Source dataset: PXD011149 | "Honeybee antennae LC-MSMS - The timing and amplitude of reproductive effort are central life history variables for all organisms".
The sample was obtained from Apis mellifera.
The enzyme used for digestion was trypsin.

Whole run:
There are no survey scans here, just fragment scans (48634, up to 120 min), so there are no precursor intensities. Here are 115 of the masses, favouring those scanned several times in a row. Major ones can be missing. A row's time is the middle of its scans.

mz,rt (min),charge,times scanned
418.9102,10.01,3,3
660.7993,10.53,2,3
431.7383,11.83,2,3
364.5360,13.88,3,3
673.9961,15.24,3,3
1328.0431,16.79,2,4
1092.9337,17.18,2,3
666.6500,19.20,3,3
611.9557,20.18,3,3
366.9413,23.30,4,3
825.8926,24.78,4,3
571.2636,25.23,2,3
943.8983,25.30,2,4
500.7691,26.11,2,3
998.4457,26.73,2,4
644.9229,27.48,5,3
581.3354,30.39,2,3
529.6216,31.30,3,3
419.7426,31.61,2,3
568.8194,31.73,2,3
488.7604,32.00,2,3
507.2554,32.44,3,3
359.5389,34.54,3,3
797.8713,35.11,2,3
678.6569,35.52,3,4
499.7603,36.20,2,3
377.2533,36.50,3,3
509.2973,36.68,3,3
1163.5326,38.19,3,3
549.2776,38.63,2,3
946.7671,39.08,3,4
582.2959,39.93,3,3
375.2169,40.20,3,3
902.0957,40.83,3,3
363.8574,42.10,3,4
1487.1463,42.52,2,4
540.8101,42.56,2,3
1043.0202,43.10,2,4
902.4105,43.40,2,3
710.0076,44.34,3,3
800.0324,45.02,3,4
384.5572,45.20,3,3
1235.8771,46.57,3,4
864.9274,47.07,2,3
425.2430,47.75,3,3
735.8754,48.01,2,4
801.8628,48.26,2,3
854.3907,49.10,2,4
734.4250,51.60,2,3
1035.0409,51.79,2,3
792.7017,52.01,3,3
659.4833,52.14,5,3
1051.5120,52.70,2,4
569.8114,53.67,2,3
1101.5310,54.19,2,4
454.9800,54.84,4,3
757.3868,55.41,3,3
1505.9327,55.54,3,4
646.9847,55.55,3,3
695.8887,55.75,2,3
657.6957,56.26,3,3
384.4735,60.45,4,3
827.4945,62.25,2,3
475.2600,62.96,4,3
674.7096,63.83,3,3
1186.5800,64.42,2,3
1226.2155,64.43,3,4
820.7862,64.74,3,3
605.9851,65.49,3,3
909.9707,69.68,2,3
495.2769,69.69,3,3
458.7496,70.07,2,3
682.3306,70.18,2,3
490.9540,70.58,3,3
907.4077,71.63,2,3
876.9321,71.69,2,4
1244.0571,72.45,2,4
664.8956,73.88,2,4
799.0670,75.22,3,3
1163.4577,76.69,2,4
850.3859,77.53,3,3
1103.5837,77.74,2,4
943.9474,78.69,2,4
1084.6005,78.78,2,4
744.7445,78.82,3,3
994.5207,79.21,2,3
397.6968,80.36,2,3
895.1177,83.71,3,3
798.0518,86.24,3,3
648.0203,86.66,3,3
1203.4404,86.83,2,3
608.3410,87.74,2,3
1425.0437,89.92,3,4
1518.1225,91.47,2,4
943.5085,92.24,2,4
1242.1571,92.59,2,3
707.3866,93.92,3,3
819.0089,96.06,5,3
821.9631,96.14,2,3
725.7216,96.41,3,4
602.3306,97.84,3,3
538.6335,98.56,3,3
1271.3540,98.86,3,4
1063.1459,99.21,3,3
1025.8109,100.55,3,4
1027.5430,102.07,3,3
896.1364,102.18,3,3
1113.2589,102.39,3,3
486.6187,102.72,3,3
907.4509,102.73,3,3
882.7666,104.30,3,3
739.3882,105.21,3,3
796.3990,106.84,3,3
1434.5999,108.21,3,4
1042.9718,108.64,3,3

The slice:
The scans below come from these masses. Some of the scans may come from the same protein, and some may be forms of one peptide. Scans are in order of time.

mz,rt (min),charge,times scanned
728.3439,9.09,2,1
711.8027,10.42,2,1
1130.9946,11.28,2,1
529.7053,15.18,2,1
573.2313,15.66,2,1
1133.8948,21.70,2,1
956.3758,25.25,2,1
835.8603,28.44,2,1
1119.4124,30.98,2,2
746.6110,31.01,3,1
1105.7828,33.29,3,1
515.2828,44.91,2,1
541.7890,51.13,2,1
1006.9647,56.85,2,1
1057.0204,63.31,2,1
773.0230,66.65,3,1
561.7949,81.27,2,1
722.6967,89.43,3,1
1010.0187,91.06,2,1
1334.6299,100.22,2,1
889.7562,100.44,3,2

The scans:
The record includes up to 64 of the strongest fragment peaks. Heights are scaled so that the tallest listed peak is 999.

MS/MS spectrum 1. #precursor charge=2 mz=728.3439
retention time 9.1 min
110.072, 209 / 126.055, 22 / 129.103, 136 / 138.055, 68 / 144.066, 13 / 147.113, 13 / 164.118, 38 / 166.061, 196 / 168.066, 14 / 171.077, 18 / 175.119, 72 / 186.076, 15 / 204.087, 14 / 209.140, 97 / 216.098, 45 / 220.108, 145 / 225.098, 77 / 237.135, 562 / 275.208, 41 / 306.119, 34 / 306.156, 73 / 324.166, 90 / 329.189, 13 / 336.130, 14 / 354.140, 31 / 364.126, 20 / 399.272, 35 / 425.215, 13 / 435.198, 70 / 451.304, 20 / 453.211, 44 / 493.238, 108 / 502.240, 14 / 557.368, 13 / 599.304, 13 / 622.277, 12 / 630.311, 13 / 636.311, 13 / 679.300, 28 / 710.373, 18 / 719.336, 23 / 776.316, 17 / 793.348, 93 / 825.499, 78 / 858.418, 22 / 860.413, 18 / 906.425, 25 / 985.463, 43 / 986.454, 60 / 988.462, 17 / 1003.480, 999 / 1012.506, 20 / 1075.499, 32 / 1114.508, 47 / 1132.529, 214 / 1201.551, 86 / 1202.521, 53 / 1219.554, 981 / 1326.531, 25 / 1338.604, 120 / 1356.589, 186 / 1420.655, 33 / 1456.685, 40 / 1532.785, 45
Peak annotations: {"imm(H)": 110.072, "y1": 175.119, "a2": 209.140, "int(HS)": 225.098, "b2": 237.135, "b3-H2O": 306.156, "b3": 324.166, "int(HSE-H2O)": 336.130, "int(HSE)": 354.140, "a4": 425.215, "b4-H2O": 435.198, "b4": 453.211, "y5": 493.238, "y10 2+": 502.240, "y6": 622.277, "y7": 679.300, "p-H2O 2+": 719.336, "y8-NH3": 776.316, "y8": 793.348, "y9": 906.425, "y10-H2O": 985.463, "y10-NH3": 986.454, "y10": 1003.480, "y11-H2O": 1114.508, "y11": 1132.529, "y12-H2O": 1201.551, "y12-NH3": 1202.521, "y12": 1219.554, "y13-H2O": 1338.604}
Top hit: VHSEPLNGEGSSSR
Estimated confidence: 99%

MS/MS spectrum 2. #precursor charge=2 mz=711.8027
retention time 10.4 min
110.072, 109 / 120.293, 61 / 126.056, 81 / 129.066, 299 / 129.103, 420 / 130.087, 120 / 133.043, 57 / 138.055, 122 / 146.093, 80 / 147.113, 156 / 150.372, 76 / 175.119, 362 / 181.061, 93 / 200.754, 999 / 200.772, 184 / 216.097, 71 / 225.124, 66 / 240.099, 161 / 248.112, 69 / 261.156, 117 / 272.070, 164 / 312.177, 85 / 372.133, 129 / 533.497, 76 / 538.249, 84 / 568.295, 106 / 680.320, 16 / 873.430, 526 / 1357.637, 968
Peak annotations: {"y1-H2O": 129.103, "y1-NH3": 130.087, "imm(C(cam))": 133.043, "y1": 147.113, "y2": 261.156, "b2-NH3": 272.070, "b3-H2O": 372.133, "y8": 873.430}
Top hit: QC(cam)TC(cam)PSGEELNK
Estimated confidence: 90%

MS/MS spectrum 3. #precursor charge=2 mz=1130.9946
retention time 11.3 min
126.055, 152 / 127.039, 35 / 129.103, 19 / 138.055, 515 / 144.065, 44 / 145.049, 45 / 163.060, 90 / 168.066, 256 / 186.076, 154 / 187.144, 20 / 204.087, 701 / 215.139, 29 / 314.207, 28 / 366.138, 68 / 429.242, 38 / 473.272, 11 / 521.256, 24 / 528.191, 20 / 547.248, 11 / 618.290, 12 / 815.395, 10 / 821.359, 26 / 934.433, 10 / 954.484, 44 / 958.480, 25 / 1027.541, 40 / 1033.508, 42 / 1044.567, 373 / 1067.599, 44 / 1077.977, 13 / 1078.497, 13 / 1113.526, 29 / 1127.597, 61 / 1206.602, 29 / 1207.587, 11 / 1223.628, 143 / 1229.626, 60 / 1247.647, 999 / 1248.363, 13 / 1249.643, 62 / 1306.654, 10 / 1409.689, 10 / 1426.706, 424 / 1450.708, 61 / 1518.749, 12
Peak annotations: {"y1-H2O": 129.103, "HexNAc fragment oxonium": 138.055, "HexNAc fragment oxonium": 144.065, "HexNAc-2H2O oxonium": 168.066, "HexNAc-H2O oxonium": 186.076, "a2": 187.144, "HexNAc oxonium": 204.087, "b2": 215.139, "b3": 314.207, "HexHexNAc oxonium": 366.138, "Hex2HexNAc oxonium": 528.191, "y5": 547.248, "y6": 618.290, "Y0": 1044.567, "Y1": 1247.647, "Y2": 1450.708}
Top hit: TIVLANDGN(HexNAc2Hex5)K
Estimated confidence: 90%

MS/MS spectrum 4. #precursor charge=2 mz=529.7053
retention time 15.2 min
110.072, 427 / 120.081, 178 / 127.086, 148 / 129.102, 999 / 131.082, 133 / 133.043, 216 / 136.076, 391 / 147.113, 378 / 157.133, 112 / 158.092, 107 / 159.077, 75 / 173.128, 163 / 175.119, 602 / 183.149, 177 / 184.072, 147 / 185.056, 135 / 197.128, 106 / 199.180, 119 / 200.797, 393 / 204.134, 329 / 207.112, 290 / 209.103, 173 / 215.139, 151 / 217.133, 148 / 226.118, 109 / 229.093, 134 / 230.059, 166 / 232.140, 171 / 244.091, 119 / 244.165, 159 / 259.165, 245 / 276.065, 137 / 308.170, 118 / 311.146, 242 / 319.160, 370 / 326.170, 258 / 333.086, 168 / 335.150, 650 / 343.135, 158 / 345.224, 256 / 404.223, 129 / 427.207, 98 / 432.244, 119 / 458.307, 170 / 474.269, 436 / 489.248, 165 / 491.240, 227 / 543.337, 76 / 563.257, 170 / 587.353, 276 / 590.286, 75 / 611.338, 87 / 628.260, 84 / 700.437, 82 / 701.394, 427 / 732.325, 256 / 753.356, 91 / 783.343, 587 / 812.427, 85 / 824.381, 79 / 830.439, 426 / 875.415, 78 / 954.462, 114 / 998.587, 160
Peak annotations: {"a1": 133.043, "imm(Y)": 136.076, "y1-NH3": 158.092, "y1": 175.119, "b2": 276.065, "b3": 333.086, "y2": 335.150, "y4": 563.257, "y6": 783.343}
Top hit: C(cam)DGYLDC(cam)R
Estimated confidence: 98%
Likely co-fragmented peptide: NNENEILGR, 2+, precursor 529.77. Ions: b2 229.093, y2 232.140, y3 345.224, y4 458.307, y5 587.353, y6 701.394, y7 830.439

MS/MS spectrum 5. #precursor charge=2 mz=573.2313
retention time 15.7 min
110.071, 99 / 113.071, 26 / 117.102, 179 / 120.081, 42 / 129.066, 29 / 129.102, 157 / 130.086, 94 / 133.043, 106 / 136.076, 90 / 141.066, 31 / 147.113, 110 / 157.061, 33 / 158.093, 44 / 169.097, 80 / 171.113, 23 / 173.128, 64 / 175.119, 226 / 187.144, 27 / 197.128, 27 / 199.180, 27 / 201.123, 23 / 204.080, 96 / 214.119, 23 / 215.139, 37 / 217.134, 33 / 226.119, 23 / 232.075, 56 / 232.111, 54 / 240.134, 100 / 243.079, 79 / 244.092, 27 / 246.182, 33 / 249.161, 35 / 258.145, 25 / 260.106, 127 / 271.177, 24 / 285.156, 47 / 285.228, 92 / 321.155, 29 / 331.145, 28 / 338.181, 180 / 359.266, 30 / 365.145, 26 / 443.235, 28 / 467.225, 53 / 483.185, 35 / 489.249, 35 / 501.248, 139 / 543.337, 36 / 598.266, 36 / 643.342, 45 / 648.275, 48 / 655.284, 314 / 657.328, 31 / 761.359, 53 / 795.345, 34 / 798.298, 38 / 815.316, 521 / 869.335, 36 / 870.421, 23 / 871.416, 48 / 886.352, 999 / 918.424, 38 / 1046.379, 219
Peak annotations: {"imm(C(cam))": 133.043, "imm(Y)": 136.076, "y1-NH3": 158.093, "y1": 175.119, "int(C(cam)A-CO)": 204.080, "int(C(cam)A)": 232.075, "a2": 232.111, "b2": 260.106, "y2-NH3": 321.155, "b3": 331.145, "y2": 338.181, "y3": 467.225, "y4": 598.266, "y5": 655.284, "y6-NH3": 798.298, "y6": 815.316, "y7-NH3": 869.335, "y7": 886.352, "y8": 1046.379}
Top hit: VC(cam)AC(cam)GMEYR
Estimated confidence: 99%

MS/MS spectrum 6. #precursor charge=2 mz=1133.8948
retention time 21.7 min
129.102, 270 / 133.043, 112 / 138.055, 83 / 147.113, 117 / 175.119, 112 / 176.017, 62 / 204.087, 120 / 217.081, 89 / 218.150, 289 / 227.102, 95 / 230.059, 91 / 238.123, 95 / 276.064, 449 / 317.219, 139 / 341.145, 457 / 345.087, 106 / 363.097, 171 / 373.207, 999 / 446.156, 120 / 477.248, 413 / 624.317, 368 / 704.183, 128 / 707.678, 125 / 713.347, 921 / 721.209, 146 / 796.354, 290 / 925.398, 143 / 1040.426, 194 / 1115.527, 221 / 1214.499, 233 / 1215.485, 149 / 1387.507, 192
Peak annotations: {"y1-H2O": 129.102, "a1": 133.043, "y1": 147.113, "int(SE)": 217.081, "y2": 218.150, "b2": 276.064, "y3": 317.219, "b3-H2O": 345.087, "b3": 363.097, "y4": 477.248, "y5": 624.317, "b6-NH3": 704.183, "b6": 721.209, "y8": 925.398, "y9": 1040.426, "y11": 1214.499}
Top hit: C(cam)DSENDC(cam)GDSSDEGDFC(cam)VAK
Estimated confidence: 99%

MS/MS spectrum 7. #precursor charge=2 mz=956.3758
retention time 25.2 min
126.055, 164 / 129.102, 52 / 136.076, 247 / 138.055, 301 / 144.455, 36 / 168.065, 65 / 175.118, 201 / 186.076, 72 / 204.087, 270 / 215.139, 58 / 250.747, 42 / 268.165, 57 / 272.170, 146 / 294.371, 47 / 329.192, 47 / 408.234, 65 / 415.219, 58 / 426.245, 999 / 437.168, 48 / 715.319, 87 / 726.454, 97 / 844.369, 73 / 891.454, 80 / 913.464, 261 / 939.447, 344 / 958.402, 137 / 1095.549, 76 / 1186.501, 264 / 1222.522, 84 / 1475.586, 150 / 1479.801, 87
Peak annotations: {"imm(Y)": 136.076, "y1": 175.118, "y3": 329.192, "y4-H2O": 408.234, "y4": 426.245, "b4": 437.168, "y6": 715.319, "y8": 958.402, "y12": 1475.586}
Top hit: DGYTC(cam)EDLNEC(cam)EPPGR
Estimated confidence: 99%

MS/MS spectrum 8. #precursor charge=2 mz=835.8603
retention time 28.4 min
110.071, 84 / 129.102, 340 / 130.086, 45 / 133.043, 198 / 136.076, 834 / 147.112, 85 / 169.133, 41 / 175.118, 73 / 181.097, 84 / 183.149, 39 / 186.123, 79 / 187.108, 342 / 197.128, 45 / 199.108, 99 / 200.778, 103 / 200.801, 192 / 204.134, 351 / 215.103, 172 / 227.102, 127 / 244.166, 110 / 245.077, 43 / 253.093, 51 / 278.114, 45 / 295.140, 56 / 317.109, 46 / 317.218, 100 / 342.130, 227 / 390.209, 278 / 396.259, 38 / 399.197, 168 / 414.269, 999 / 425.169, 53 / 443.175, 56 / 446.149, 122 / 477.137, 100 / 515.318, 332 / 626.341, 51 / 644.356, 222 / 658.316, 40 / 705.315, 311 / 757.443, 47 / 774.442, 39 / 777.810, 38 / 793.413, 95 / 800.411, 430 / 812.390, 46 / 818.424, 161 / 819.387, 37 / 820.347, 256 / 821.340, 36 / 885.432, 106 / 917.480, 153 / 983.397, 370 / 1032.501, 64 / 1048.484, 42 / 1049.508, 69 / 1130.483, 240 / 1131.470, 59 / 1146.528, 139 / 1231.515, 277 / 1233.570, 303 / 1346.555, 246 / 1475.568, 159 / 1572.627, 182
Peak annotations: {"y1-H2O": 129.102, "y1-NH3": 130.086, "imm(C(cam))": 133.043, "imm(Y)": 136.076, "y1": 147.112, "y2-H2O": 186.123, "y2-NH3": 187.108, "y2": 204.134, "b3": 278.114, "int(SND)": 317.109, "y3": 317.218, "y4-H2O": 396.259, "y4": 414.269, "int(C(cam)SND)": 477.137, "y5": 515.318, "y6": 644.356, "y7": 757.443, "y8": 917.480, "y9": 1032.501, "y11": 1233.570}
Top hit: GGYC(cam)SNDC(cam)IETPLGK
Estimated confidence: 99%

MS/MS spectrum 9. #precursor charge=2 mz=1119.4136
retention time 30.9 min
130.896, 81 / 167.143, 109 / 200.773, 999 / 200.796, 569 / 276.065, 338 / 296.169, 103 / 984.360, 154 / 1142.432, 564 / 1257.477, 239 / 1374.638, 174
Peak annotations: {"b2": 276.065, "y10": 1142.432, "y11": 1257.477}
Top hit: C(cam)DMTVDC(cam)VDGTDEAGC(cam)NYR
Estimated confidence: 60%

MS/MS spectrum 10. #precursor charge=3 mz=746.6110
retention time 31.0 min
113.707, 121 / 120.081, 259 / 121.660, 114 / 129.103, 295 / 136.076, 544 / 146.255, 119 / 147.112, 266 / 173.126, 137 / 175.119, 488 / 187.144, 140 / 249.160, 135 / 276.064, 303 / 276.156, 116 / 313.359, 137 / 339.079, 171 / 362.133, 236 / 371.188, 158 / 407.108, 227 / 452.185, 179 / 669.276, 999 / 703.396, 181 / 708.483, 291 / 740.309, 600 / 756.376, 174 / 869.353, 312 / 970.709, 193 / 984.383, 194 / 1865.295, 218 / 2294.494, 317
Peak annotations: {"imm(Y)": 136.076, "y1": 175.119, "b2": 276.064, "b3": 407.108, "y5": 669.276, "y6": 740.309, "y7": 869.353, "y8": 984.383}
Top hit: C(cam)DMTVDC(cam)VDGTDEAGC(cam)NYR
Estimated confidence: 90%

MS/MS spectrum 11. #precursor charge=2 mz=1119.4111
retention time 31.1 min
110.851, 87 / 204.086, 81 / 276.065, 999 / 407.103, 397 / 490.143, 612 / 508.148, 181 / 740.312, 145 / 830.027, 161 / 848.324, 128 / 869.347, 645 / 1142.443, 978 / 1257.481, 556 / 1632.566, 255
Same neutral mass as scan 10, at another charge and at about the same time. Shared peaks include scan 10's b2, b3, y6 and y7.
Peak annotations: {"b2": 276.065, "b3": 407.103, "b4-H2O": 490.143, "b4": 508.148, "y6": 740.312, "y7": 869.347, "y10": 1142.443, "y11": 1257.481}
Top hit: C(cam)DMTVDC(cam)VDGTDEAGC(cam)NYR
Estimated confidence: 90%

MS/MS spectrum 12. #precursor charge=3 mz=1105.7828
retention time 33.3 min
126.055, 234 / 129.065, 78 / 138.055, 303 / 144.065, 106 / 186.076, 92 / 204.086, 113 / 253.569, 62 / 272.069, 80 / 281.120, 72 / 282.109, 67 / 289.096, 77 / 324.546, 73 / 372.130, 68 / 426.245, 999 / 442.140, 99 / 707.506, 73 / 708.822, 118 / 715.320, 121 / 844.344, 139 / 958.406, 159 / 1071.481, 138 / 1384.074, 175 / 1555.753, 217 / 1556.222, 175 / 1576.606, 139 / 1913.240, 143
Against scan 7, the neutral mass is about 1403.59 Da heavier. Recurring here: that scan's y4, y6 and y8.
Peak annotations: {"b2-NH3": 272.069, "b2": 289.096, "b3-H2O": 372.130, "y4": 426.245, "y6": 715.320, "y8": 958.406, "y9": 1071.481, "b14": 1576.606}
Top hit: QC(cam)TC(cam)PSGEELNKDGYTC(cam)EDLNEC(cam)EPPGR
Estimated confidence: 60%

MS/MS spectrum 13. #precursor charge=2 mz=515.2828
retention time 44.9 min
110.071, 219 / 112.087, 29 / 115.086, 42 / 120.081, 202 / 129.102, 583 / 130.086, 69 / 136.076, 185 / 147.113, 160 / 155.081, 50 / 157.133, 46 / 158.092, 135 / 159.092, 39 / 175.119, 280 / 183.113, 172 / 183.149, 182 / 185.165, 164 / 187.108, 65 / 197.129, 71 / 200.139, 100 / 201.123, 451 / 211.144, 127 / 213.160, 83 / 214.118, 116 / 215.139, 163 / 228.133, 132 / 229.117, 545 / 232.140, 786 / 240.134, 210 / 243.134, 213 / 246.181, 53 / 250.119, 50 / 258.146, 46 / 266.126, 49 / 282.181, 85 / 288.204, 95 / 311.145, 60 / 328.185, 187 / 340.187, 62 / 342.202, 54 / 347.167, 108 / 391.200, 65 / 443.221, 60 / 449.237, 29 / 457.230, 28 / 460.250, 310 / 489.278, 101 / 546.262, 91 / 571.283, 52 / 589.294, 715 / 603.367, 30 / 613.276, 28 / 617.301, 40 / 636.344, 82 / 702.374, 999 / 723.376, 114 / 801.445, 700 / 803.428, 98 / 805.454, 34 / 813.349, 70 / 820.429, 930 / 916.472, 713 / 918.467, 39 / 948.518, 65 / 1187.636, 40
Peak annotations: {"imm(R-NH3)": 112.087, "y1-NH3": 158.092, "y1": 175.119, "int(VL-CO)": 185.165, "a2": 201.123, "int(VL)": 213.160, "int(LE-CO)": 215.139, "b2": 229.117, "y2": 232.140, "int(LE)": 243.134, "b3": 328.185, "int(VLE)": 342.202, "y3": 347.167, "y4-NH3": 443.221, "int(DVLE)": 457.230, "y4": 460.250, "y5-H2O": 571.283, "y5": 589.294, "y6": 702.374, "y7": 801.445, "y8": 916.472}
Top hit: IDVLELDGR
Estimated confidence: 99%

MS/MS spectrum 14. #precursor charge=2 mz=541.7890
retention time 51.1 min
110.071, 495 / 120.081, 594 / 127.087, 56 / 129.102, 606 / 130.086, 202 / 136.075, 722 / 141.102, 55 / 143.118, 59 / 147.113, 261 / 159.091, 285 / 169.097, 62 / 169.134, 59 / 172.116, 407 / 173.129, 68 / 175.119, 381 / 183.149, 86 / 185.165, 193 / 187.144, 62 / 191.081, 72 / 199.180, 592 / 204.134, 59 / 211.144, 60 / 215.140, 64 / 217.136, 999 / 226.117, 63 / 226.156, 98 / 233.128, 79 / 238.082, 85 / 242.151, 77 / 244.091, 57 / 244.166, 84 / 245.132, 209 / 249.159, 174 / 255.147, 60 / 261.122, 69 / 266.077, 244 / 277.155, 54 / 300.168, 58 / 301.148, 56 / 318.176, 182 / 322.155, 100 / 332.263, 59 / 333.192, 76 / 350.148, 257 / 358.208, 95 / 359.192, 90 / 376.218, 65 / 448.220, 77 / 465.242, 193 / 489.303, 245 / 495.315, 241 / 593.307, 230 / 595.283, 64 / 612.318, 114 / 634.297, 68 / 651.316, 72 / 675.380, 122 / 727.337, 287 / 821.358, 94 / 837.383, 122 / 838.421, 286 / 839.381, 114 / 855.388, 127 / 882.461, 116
Peak annotations: {"y1-H2O": 129.102, "y1-NH3": 130.086, "imm(Y)": 136.075, "y1": 147.113, "imm(W)": 159.091, "a2": 217.136, "b2": 245.132, "y3-H2O": 358.208, "y3-NH3": 359.192, "y3": 376.218, "y4": 489.303, "y5": 675.380}
Top hit: MIYWLQTK
Estimated confidence: 85%

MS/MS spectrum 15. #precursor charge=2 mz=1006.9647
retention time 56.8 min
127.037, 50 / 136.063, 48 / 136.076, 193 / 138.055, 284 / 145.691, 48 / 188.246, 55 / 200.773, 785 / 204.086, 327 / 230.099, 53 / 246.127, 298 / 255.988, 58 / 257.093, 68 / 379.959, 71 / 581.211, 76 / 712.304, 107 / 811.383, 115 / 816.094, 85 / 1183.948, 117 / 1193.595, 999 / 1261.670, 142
Peak annotations: {"imm(Y)": 136.076, "a2": 246.127, "y5": 712.304, "y6": 811.383, "y10": 1193.595}
Top hit: C(cam)LDGTC(cam)IPATLVC(cam)NYQK
Estimated confidence: 60%

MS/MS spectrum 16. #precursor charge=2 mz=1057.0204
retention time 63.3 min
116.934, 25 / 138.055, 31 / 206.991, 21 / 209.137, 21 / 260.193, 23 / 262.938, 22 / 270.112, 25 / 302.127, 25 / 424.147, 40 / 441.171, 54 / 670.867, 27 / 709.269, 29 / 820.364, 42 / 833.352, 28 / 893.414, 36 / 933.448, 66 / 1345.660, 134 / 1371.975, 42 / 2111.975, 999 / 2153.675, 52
Peak annotations: {"y2": 260.193, "y7": 820.364, "y17 2+": 893.414, "y8": 933.448, "y12": 1345.660}
Top hit: VDLPDGGNPTTIIDNDSELK
Estimated confidence: 90%

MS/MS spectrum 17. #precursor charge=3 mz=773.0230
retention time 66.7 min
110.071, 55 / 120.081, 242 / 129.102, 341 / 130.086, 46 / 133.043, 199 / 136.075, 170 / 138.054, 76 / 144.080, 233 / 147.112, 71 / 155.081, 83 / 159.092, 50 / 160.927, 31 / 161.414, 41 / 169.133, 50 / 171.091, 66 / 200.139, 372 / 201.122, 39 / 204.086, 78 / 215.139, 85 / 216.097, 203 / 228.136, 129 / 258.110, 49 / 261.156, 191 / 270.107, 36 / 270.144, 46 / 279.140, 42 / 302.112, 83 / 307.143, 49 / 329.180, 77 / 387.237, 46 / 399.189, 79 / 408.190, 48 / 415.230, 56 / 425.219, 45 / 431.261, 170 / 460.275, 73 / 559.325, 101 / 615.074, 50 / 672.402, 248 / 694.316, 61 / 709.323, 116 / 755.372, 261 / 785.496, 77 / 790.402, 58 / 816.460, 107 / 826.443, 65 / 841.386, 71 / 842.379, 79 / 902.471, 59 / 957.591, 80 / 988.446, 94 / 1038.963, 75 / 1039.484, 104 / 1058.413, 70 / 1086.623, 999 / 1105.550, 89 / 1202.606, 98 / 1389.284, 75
Peak annotations: {"imm(F)": 120.081, "y1-H2O": 129.102, "y1-NH3": 130.086, "imm(C(cam))": 133.043, "imm(Y)": 136.075, "y1": 147.112, "b2": 216.097, "y2": 261.156, "int(PGFI)": 415.230, "y4": 431.261, "y5": 559.325, "y6": 672.402, "y7": 785.496, "y10": 1086.623}
Top hit: NTEGSYTC(cam)SC(cam)APGFILQGLNK
Estimated confidence: 90%

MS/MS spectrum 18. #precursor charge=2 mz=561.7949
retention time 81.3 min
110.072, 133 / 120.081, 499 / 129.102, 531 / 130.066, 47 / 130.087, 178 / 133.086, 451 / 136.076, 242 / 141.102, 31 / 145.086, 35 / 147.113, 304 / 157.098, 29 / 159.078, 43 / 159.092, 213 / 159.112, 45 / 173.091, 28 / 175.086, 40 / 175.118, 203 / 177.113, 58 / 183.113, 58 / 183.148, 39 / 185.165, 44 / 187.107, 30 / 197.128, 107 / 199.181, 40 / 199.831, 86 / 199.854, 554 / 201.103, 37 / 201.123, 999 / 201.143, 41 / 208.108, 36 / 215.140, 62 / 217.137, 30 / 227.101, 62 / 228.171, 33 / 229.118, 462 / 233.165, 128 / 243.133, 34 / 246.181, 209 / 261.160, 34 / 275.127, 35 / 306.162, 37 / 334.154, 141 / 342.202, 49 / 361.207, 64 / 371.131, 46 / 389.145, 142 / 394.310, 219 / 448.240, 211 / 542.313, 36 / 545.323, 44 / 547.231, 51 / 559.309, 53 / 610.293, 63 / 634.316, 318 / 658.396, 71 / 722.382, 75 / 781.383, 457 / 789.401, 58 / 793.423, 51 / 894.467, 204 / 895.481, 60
Peak annotations: {"imm(F)": 120.081, "y1-H2O": 129.102, "y1-NH3": 130.087, "y1": 147.113, "imm(W)": 159.092, "a2": 201.123, "y2-H2O": 228.171, "b2": 229.118, "int(LF-CO)": 233.165, "y2": 246.181, "int(LF)": 261.160, "int(FW-CO)": 306.162, "int(FW)": 334.154, "b3": 342.202, "y3": 361.207, "int(WSD-H2O)": 371.131, "int(WSD)": 389.145, "y4": 448.240, "y5": 634.316, "y6": 781.383, "y7": 894.467}
Top hit: DLLFWSDVK
Estimated confidence: 99%

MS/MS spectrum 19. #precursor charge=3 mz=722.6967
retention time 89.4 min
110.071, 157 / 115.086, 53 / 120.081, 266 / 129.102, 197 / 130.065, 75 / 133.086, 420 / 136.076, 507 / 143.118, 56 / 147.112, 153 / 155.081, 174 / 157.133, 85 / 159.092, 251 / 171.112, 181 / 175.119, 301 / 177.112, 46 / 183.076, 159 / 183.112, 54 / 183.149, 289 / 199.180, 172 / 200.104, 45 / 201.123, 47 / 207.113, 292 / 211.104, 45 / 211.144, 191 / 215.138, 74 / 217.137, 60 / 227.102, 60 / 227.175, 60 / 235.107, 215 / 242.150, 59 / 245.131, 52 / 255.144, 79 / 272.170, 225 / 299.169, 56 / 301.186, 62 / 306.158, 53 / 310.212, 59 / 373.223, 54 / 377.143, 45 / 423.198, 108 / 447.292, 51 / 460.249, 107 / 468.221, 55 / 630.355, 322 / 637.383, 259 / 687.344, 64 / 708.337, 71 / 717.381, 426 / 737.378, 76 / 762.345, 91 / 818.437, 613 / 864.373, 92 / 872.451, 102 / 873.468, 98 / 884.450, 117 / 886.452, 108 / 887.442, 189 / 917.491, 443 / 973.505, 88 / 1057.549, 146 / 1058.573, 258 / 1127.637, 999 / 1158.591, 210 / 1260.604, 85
Peak annotations: {"imm(Y)": 136.076, "int(GI-CO)": 143.118, "imm(W)": 159.092, "int(GI)": 171.112, "y1": 175.119, "int(VT-H2O)": 183.112, "int(PI-CO)": 183.149, "int(VT)": 201.123, "a2": 207.113, "int(PI)": 211.144, "b2": 235.107, "y2-NH3": 255.144, "y2": 272.170, "int(PIV)": 310.212, "y3": 373.223, "y4": 460.249, "y6": 630.355, "y7": 717.381, "y8": 818.437, "y9": 917.491, "y11": 1127.637}
Top hit: AYLDGSNWMPIVTSGISTPR selected as M+1
Estimated confidence: 98%

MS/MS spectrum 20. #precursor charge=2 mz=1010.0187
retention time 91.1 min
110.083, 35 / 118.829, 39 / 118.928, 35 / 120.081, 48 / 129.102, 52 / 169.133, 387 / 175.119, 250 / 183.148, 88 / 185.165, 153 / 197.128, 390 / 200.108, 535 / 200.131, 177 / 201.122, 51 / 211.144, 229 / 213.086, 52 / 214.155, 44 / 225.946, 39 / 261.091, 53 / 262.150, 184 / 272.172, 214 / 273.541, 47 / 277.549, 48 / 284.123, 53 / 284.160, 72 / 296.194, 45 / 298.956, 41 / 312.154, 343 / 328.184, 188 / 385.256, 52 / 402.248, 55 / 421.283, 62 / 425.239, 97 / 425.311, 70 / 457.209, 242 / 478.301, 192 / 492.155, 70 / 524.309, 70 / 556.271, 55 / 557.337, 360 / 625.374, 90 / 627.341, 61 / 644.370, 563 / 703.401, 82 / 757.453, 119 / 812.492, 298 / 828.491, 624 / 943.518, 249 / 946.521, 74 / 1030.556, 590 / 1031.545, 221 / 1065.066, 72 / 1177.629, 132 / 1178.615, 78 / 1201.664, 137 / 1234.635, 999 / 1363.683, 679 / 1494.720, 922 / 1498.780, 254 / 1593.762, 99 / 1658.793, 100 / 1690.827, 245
Peak annotations: {"imm(F)": 120.081, "int(PV-CO)": 169.133, "y1": 175.119, "a2": 185.165, "int(PV)": 197.128, "int(IS)": 201.122, "int(DP)": 213.086, "int(ME)": 261.091, "y2": 262.150, "int(SPV)": 284.160, "int(PVV)": 296.194, "int(DPV)": 312.154, "b3": 328.184, "b4": 425.239, "int(PVME)": 457.209, "b5": 524.309, "y5": 557.337, "y6-NH3": 627.341, "y6": 644.370, "y7": 757.453, "y8": 828.491, "y9": 943.518, "y10": 1030.556, "y11": 1177.629, "y12": 1234.635, "y13": 1363.683, "y14": 1494.720, "y16": 1690.827}
Top hit: VLDPVMEGFSDAISPVVSR selected as M+1
Estimated confidence: 99%

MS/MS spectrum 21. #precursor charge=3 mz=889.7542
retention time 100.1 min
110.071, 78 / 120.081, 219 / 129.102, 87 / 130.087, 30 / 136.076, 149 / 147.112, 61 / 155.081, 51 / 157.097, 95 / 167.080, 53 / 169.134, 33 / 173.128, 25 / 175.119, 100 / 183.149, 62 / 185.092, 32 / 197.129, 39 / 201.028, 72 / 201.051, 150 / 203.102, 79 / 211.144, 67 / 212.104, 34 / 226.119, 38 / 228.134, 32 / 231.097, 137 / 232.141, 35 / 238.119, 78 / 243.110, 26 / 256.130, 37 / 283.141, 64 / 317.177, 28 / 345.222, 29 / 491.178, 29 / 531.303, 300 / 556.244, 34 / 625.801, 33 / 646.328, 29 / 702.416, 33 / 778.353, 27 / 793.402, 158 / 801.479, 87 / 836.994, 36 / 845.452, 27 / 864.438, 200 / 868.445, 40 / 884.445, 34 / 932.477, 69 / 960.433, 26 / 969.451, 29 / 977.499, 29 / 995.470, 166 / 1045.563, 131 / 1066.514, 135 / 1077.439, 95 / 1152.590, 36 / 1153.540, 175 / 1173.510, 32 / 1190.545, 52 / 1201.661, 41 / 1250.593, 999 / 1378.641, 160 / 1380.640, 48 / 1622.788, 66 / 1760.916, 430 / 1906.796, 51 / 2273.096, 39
Peak annotations: {"imm(F)": 120.081, "int(VG-CO)": 129.102, "int(VG)": 157.097, "int(PS-H2O)": 167.080, "y1": 175.119, "int(PS)": 185.092, "a2": 203.102, "int(PN)": 212.104, "int(GAP)": 226.119, "int(VGA)": 228.134, "b2": 231.097, "y2": 232.141, "int(APS-H2O)": 238.119, "int(APS)": 256.130, "int(PNA)": 283.141, "y3": 345.222, "y4": 531.303, "y11 2+": 625.801, "y5": 646.328, "y6": 793.402, "y7": 864.438, "y8": 995.470, "y9": 1066.514, "b11": 1077.439, "y10": 1153.540, "b12-NH3": 1173.510, "b12": 1190.545, "y11": 1250.593, "y13": 1378.641, "y23-NH3": 2273.096}
Top hit: TEFPNASGESGIVGAPSAMAFDWLGR
Estimated confidence: 99%

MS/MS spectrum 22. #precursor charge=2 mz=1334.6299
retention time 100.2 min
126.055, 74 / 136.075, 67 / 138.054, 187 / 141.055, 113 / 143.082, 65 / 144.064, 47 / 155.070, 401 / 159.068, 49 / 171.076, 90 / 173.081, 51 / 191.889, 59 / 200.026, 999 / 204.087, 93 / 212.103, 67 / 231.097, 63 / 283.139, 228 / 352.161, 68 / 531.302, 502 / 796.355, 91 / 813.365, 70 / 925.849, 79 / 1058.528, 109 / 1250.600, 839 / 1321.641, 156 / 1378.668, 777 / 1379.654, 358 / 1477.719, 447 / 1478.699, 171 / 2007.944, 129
Peak annotations: {"int(PN)": 212.103, "b2": 231.097, "int(PNA)": 283.139, "y4": 531.302, "y11": 1250.600, "y12": 1321.641, "y13": 1378.668, "y14": 1477.719, "y20": 2007.944}
Top hit: TEFPNASGESGIVGAPSAMAFDWLGR selected as M+1
Estimated confidence: 90%

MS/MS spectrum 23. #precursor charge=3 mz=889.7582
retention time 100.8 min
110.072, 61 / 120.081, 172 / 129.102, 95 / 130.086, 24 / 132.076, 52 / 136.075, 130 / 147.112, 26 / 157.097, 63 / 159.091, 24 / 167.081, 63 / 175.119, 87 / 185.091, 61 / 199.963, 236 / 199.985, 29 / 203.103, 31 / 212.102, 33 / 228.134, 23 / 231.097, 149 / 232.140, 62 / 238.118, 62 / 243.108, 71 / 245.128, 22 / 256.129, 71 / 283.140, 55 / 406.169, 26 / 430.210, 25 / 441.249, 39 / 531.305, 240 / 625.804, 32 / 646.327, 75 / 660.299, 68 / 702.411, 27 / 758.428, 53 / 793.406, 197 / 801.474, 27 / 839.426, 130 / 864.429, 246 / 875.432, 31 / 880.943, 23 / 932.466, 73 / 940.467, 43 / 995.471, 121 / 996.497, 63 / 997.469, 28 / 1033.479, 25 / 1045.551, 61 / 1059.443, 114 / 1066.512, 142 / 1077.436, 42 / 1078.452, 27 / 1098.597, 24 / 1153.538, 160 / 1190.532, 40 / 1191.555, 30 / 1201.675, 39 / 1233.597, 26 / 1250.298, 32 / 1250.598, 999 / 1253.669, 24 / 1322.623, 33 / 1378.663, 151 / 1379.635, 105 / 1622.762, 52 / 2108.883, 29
The same precursor as scan 21. The peaks in common include that scan's y6, y7, y8, y9, y10, y11, y11 2+ and y13.
Peak annotations: {"imm(F)": 120.081, "int(VG-CO)": 129.102, "int(VG)": 157.097, "imm(W)": 159.091, "int(PS-H2O)": 167.081, "y1": 175.119, "int(PS)": 185.091, "a2": 203.103, "int(PN)": 212.102, "int(VGA)": 228.134, "b2": 231.097, "y2": 232.140, "int(APS-H2O)": 238.118, "int(FP)": 245.128, "int(APS)": 256.129, "int(PNA)": 283.140, "int(FPNA)": 430.210, "y4": 531.305, "y11 2+": 625.804, "y5": 646.327, "b6": 660.299, "y6": 793.406, "y7": 864.429, "y18 2+": 932.466, "y8": 995.471, "b11-H2O": 1059.443, "y9": 1066.512, "b11": 1077.436, "y10": 1153.538, "b12": 1190.532, "y11": 1250.598, "y13": 1378.663}
Top hit: TEFPNASGESGIVGAPSAMAFDWLGR
Estimated confidence: 99%

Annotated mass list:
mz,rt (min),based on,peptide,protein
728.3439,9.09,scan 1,VHSEPLNGEGSSSR,Low-density lipoprotein receptor-related protein 2 isoform X1 (A0A7M7MMM4)
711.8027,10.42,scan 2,QC(cam)TC(cam)PSGEELNK,Low-density lipoprotein receptor-related protein 2 isoform X1 (A0A7M7MMM4)
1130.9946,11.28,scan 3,TIVLANDGN(HexNAc2Hex5)K,Low-density lipoprotein receptor-related protein 2 isoform X1 (A0A7M7MMM4)
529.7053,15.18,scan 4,C(cam)DGYLDC(cam)R,Low-density lipoprotein receptor-related protein 2 isoform X1 (A0A7M7MMM4)
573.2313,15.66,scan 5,VC(cam)AC(cam)GMEYR,Low-density lipoprotein receptor-related protein 2 isoform X1 (A0A7M7MMM4)
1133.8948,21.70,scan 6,C(cam)DSENDC(cam)GDSSDEGDFC(cam)VAK,Low-density lipoprotein receptor-related protein 2 isoform X1 (A0A7M7MMM4)
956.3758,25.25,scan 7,DGYTC(cam)EDLNEC(cam)EPPGR,Low-density lipoprotein receptor-related protein 2 isoform X1 (A0A7M7MMM4)
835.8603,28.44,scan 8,GGYC(cam)SNDC(cam)IETPLGK,Low-density lipoprotein receptor-related protein 2 isoform X1 (A0A7M7MMM4)
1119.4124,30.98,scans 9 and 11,C(cam)DMTVDC(cam)VDGTDEAGC(cam)NYR,Low-density lipoprotein receptor-related protein 2 isoform X1 (A0A7M7MMM4)
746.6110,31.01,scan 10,C(cam)DMTVDC(cam)VDGTDEAGC(cam)NYR,Low-density lipoprotein receptor-related protein 2 isoform X1 (A0A7M7MMM4)
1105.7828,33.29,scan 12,QC(cam)TC(cam)PSGEELNKDGYTC(cam)EDLNEC(cam)EPPGR (uncertain),"Low-density lipoprotein receptor-related protein 2 isoform X1 (A0A7M7MMM4), if the peptide is right"
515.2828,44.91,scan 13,IDVLELDGR,Low-density lipoprotein receptor-related protein 2 isoform X1 (A0A7M7MMM4)
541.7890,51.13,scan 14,MIYWLQTK,Low-density lipoprotein receptor-related protein 2 isoform X1 (A0A7M7MMM4)
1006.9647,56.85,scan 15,C(cam)LDGTC(cam)IPATLVC(cam)NYQK (uncertain),"Low-density lipoprotein receptor-related protein 2 isoform X1 (A0A7M7MMM4), if the peptide is right"
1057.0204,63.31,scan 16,VDLPDGGNPTTIIDNDSELK,Low-density lipoprotein receptor-related protein 2 isoform X1 (A0A7M7MMM4)
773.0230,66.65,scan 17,NTEGSYTC(cam)SC(cam)APGFILQGLNK,Low-density lipoprotein receptor-related protein 2 isoform X1 (A0A7M7MMM4)
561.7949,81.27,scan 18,DLLFWSDVK,Low-density lipoprotein receptor-related protein 2 isoform X1 (A0A7M7MMM4)
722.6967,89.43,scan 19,AYLDGSNWMPIVTSGISTPR selected as M+1,Low-density lipoprotein receptor-related protein 2 isoform X1 (A0A7M7MMM4)
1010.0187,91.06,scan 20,VLDPVMEGFSDAISPVVSR selected as M+1,Low-density lipoprotein receptor-related protein 2 isoform X1 (A0A7M7MMM4)
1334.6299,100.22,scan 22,TEFPNASGESGIVGAPSAMAFDWLGR selected as M+1,Low-density lipoprotein receptor-related protein 2 isoform X1 (A0A7M7MMM4)
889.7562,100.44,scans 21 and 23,TEFPNASGESGIVGAPSAMAFDWLGR,Low-density lipoprotein receptor-related protein 2 isoform X1 (A0A7M7MMM4)

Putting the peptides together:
- Scans 1, 2, 3, 4, 5, 6, 7, 8, 10, 11, 13, 14, 16, 17, 18, 19, 20, 21, 22 and 23: 17 peptides of Low-density lipoprotein receptor-related protein 2 isoform X1 (LOC552358, A0A7M7MMM4). These scans cover residues 122-140, 164-171, 363-383, 433-441, 445-458, 491-499, 717-735, 1131-1150, 1368-1410, 1797-1804, 1824-1849, 1874-1883, 2001-2020, 2055-2063 and 2226-2245 of its 4608 residues. Scans 9, 12 and 15 may belong here too.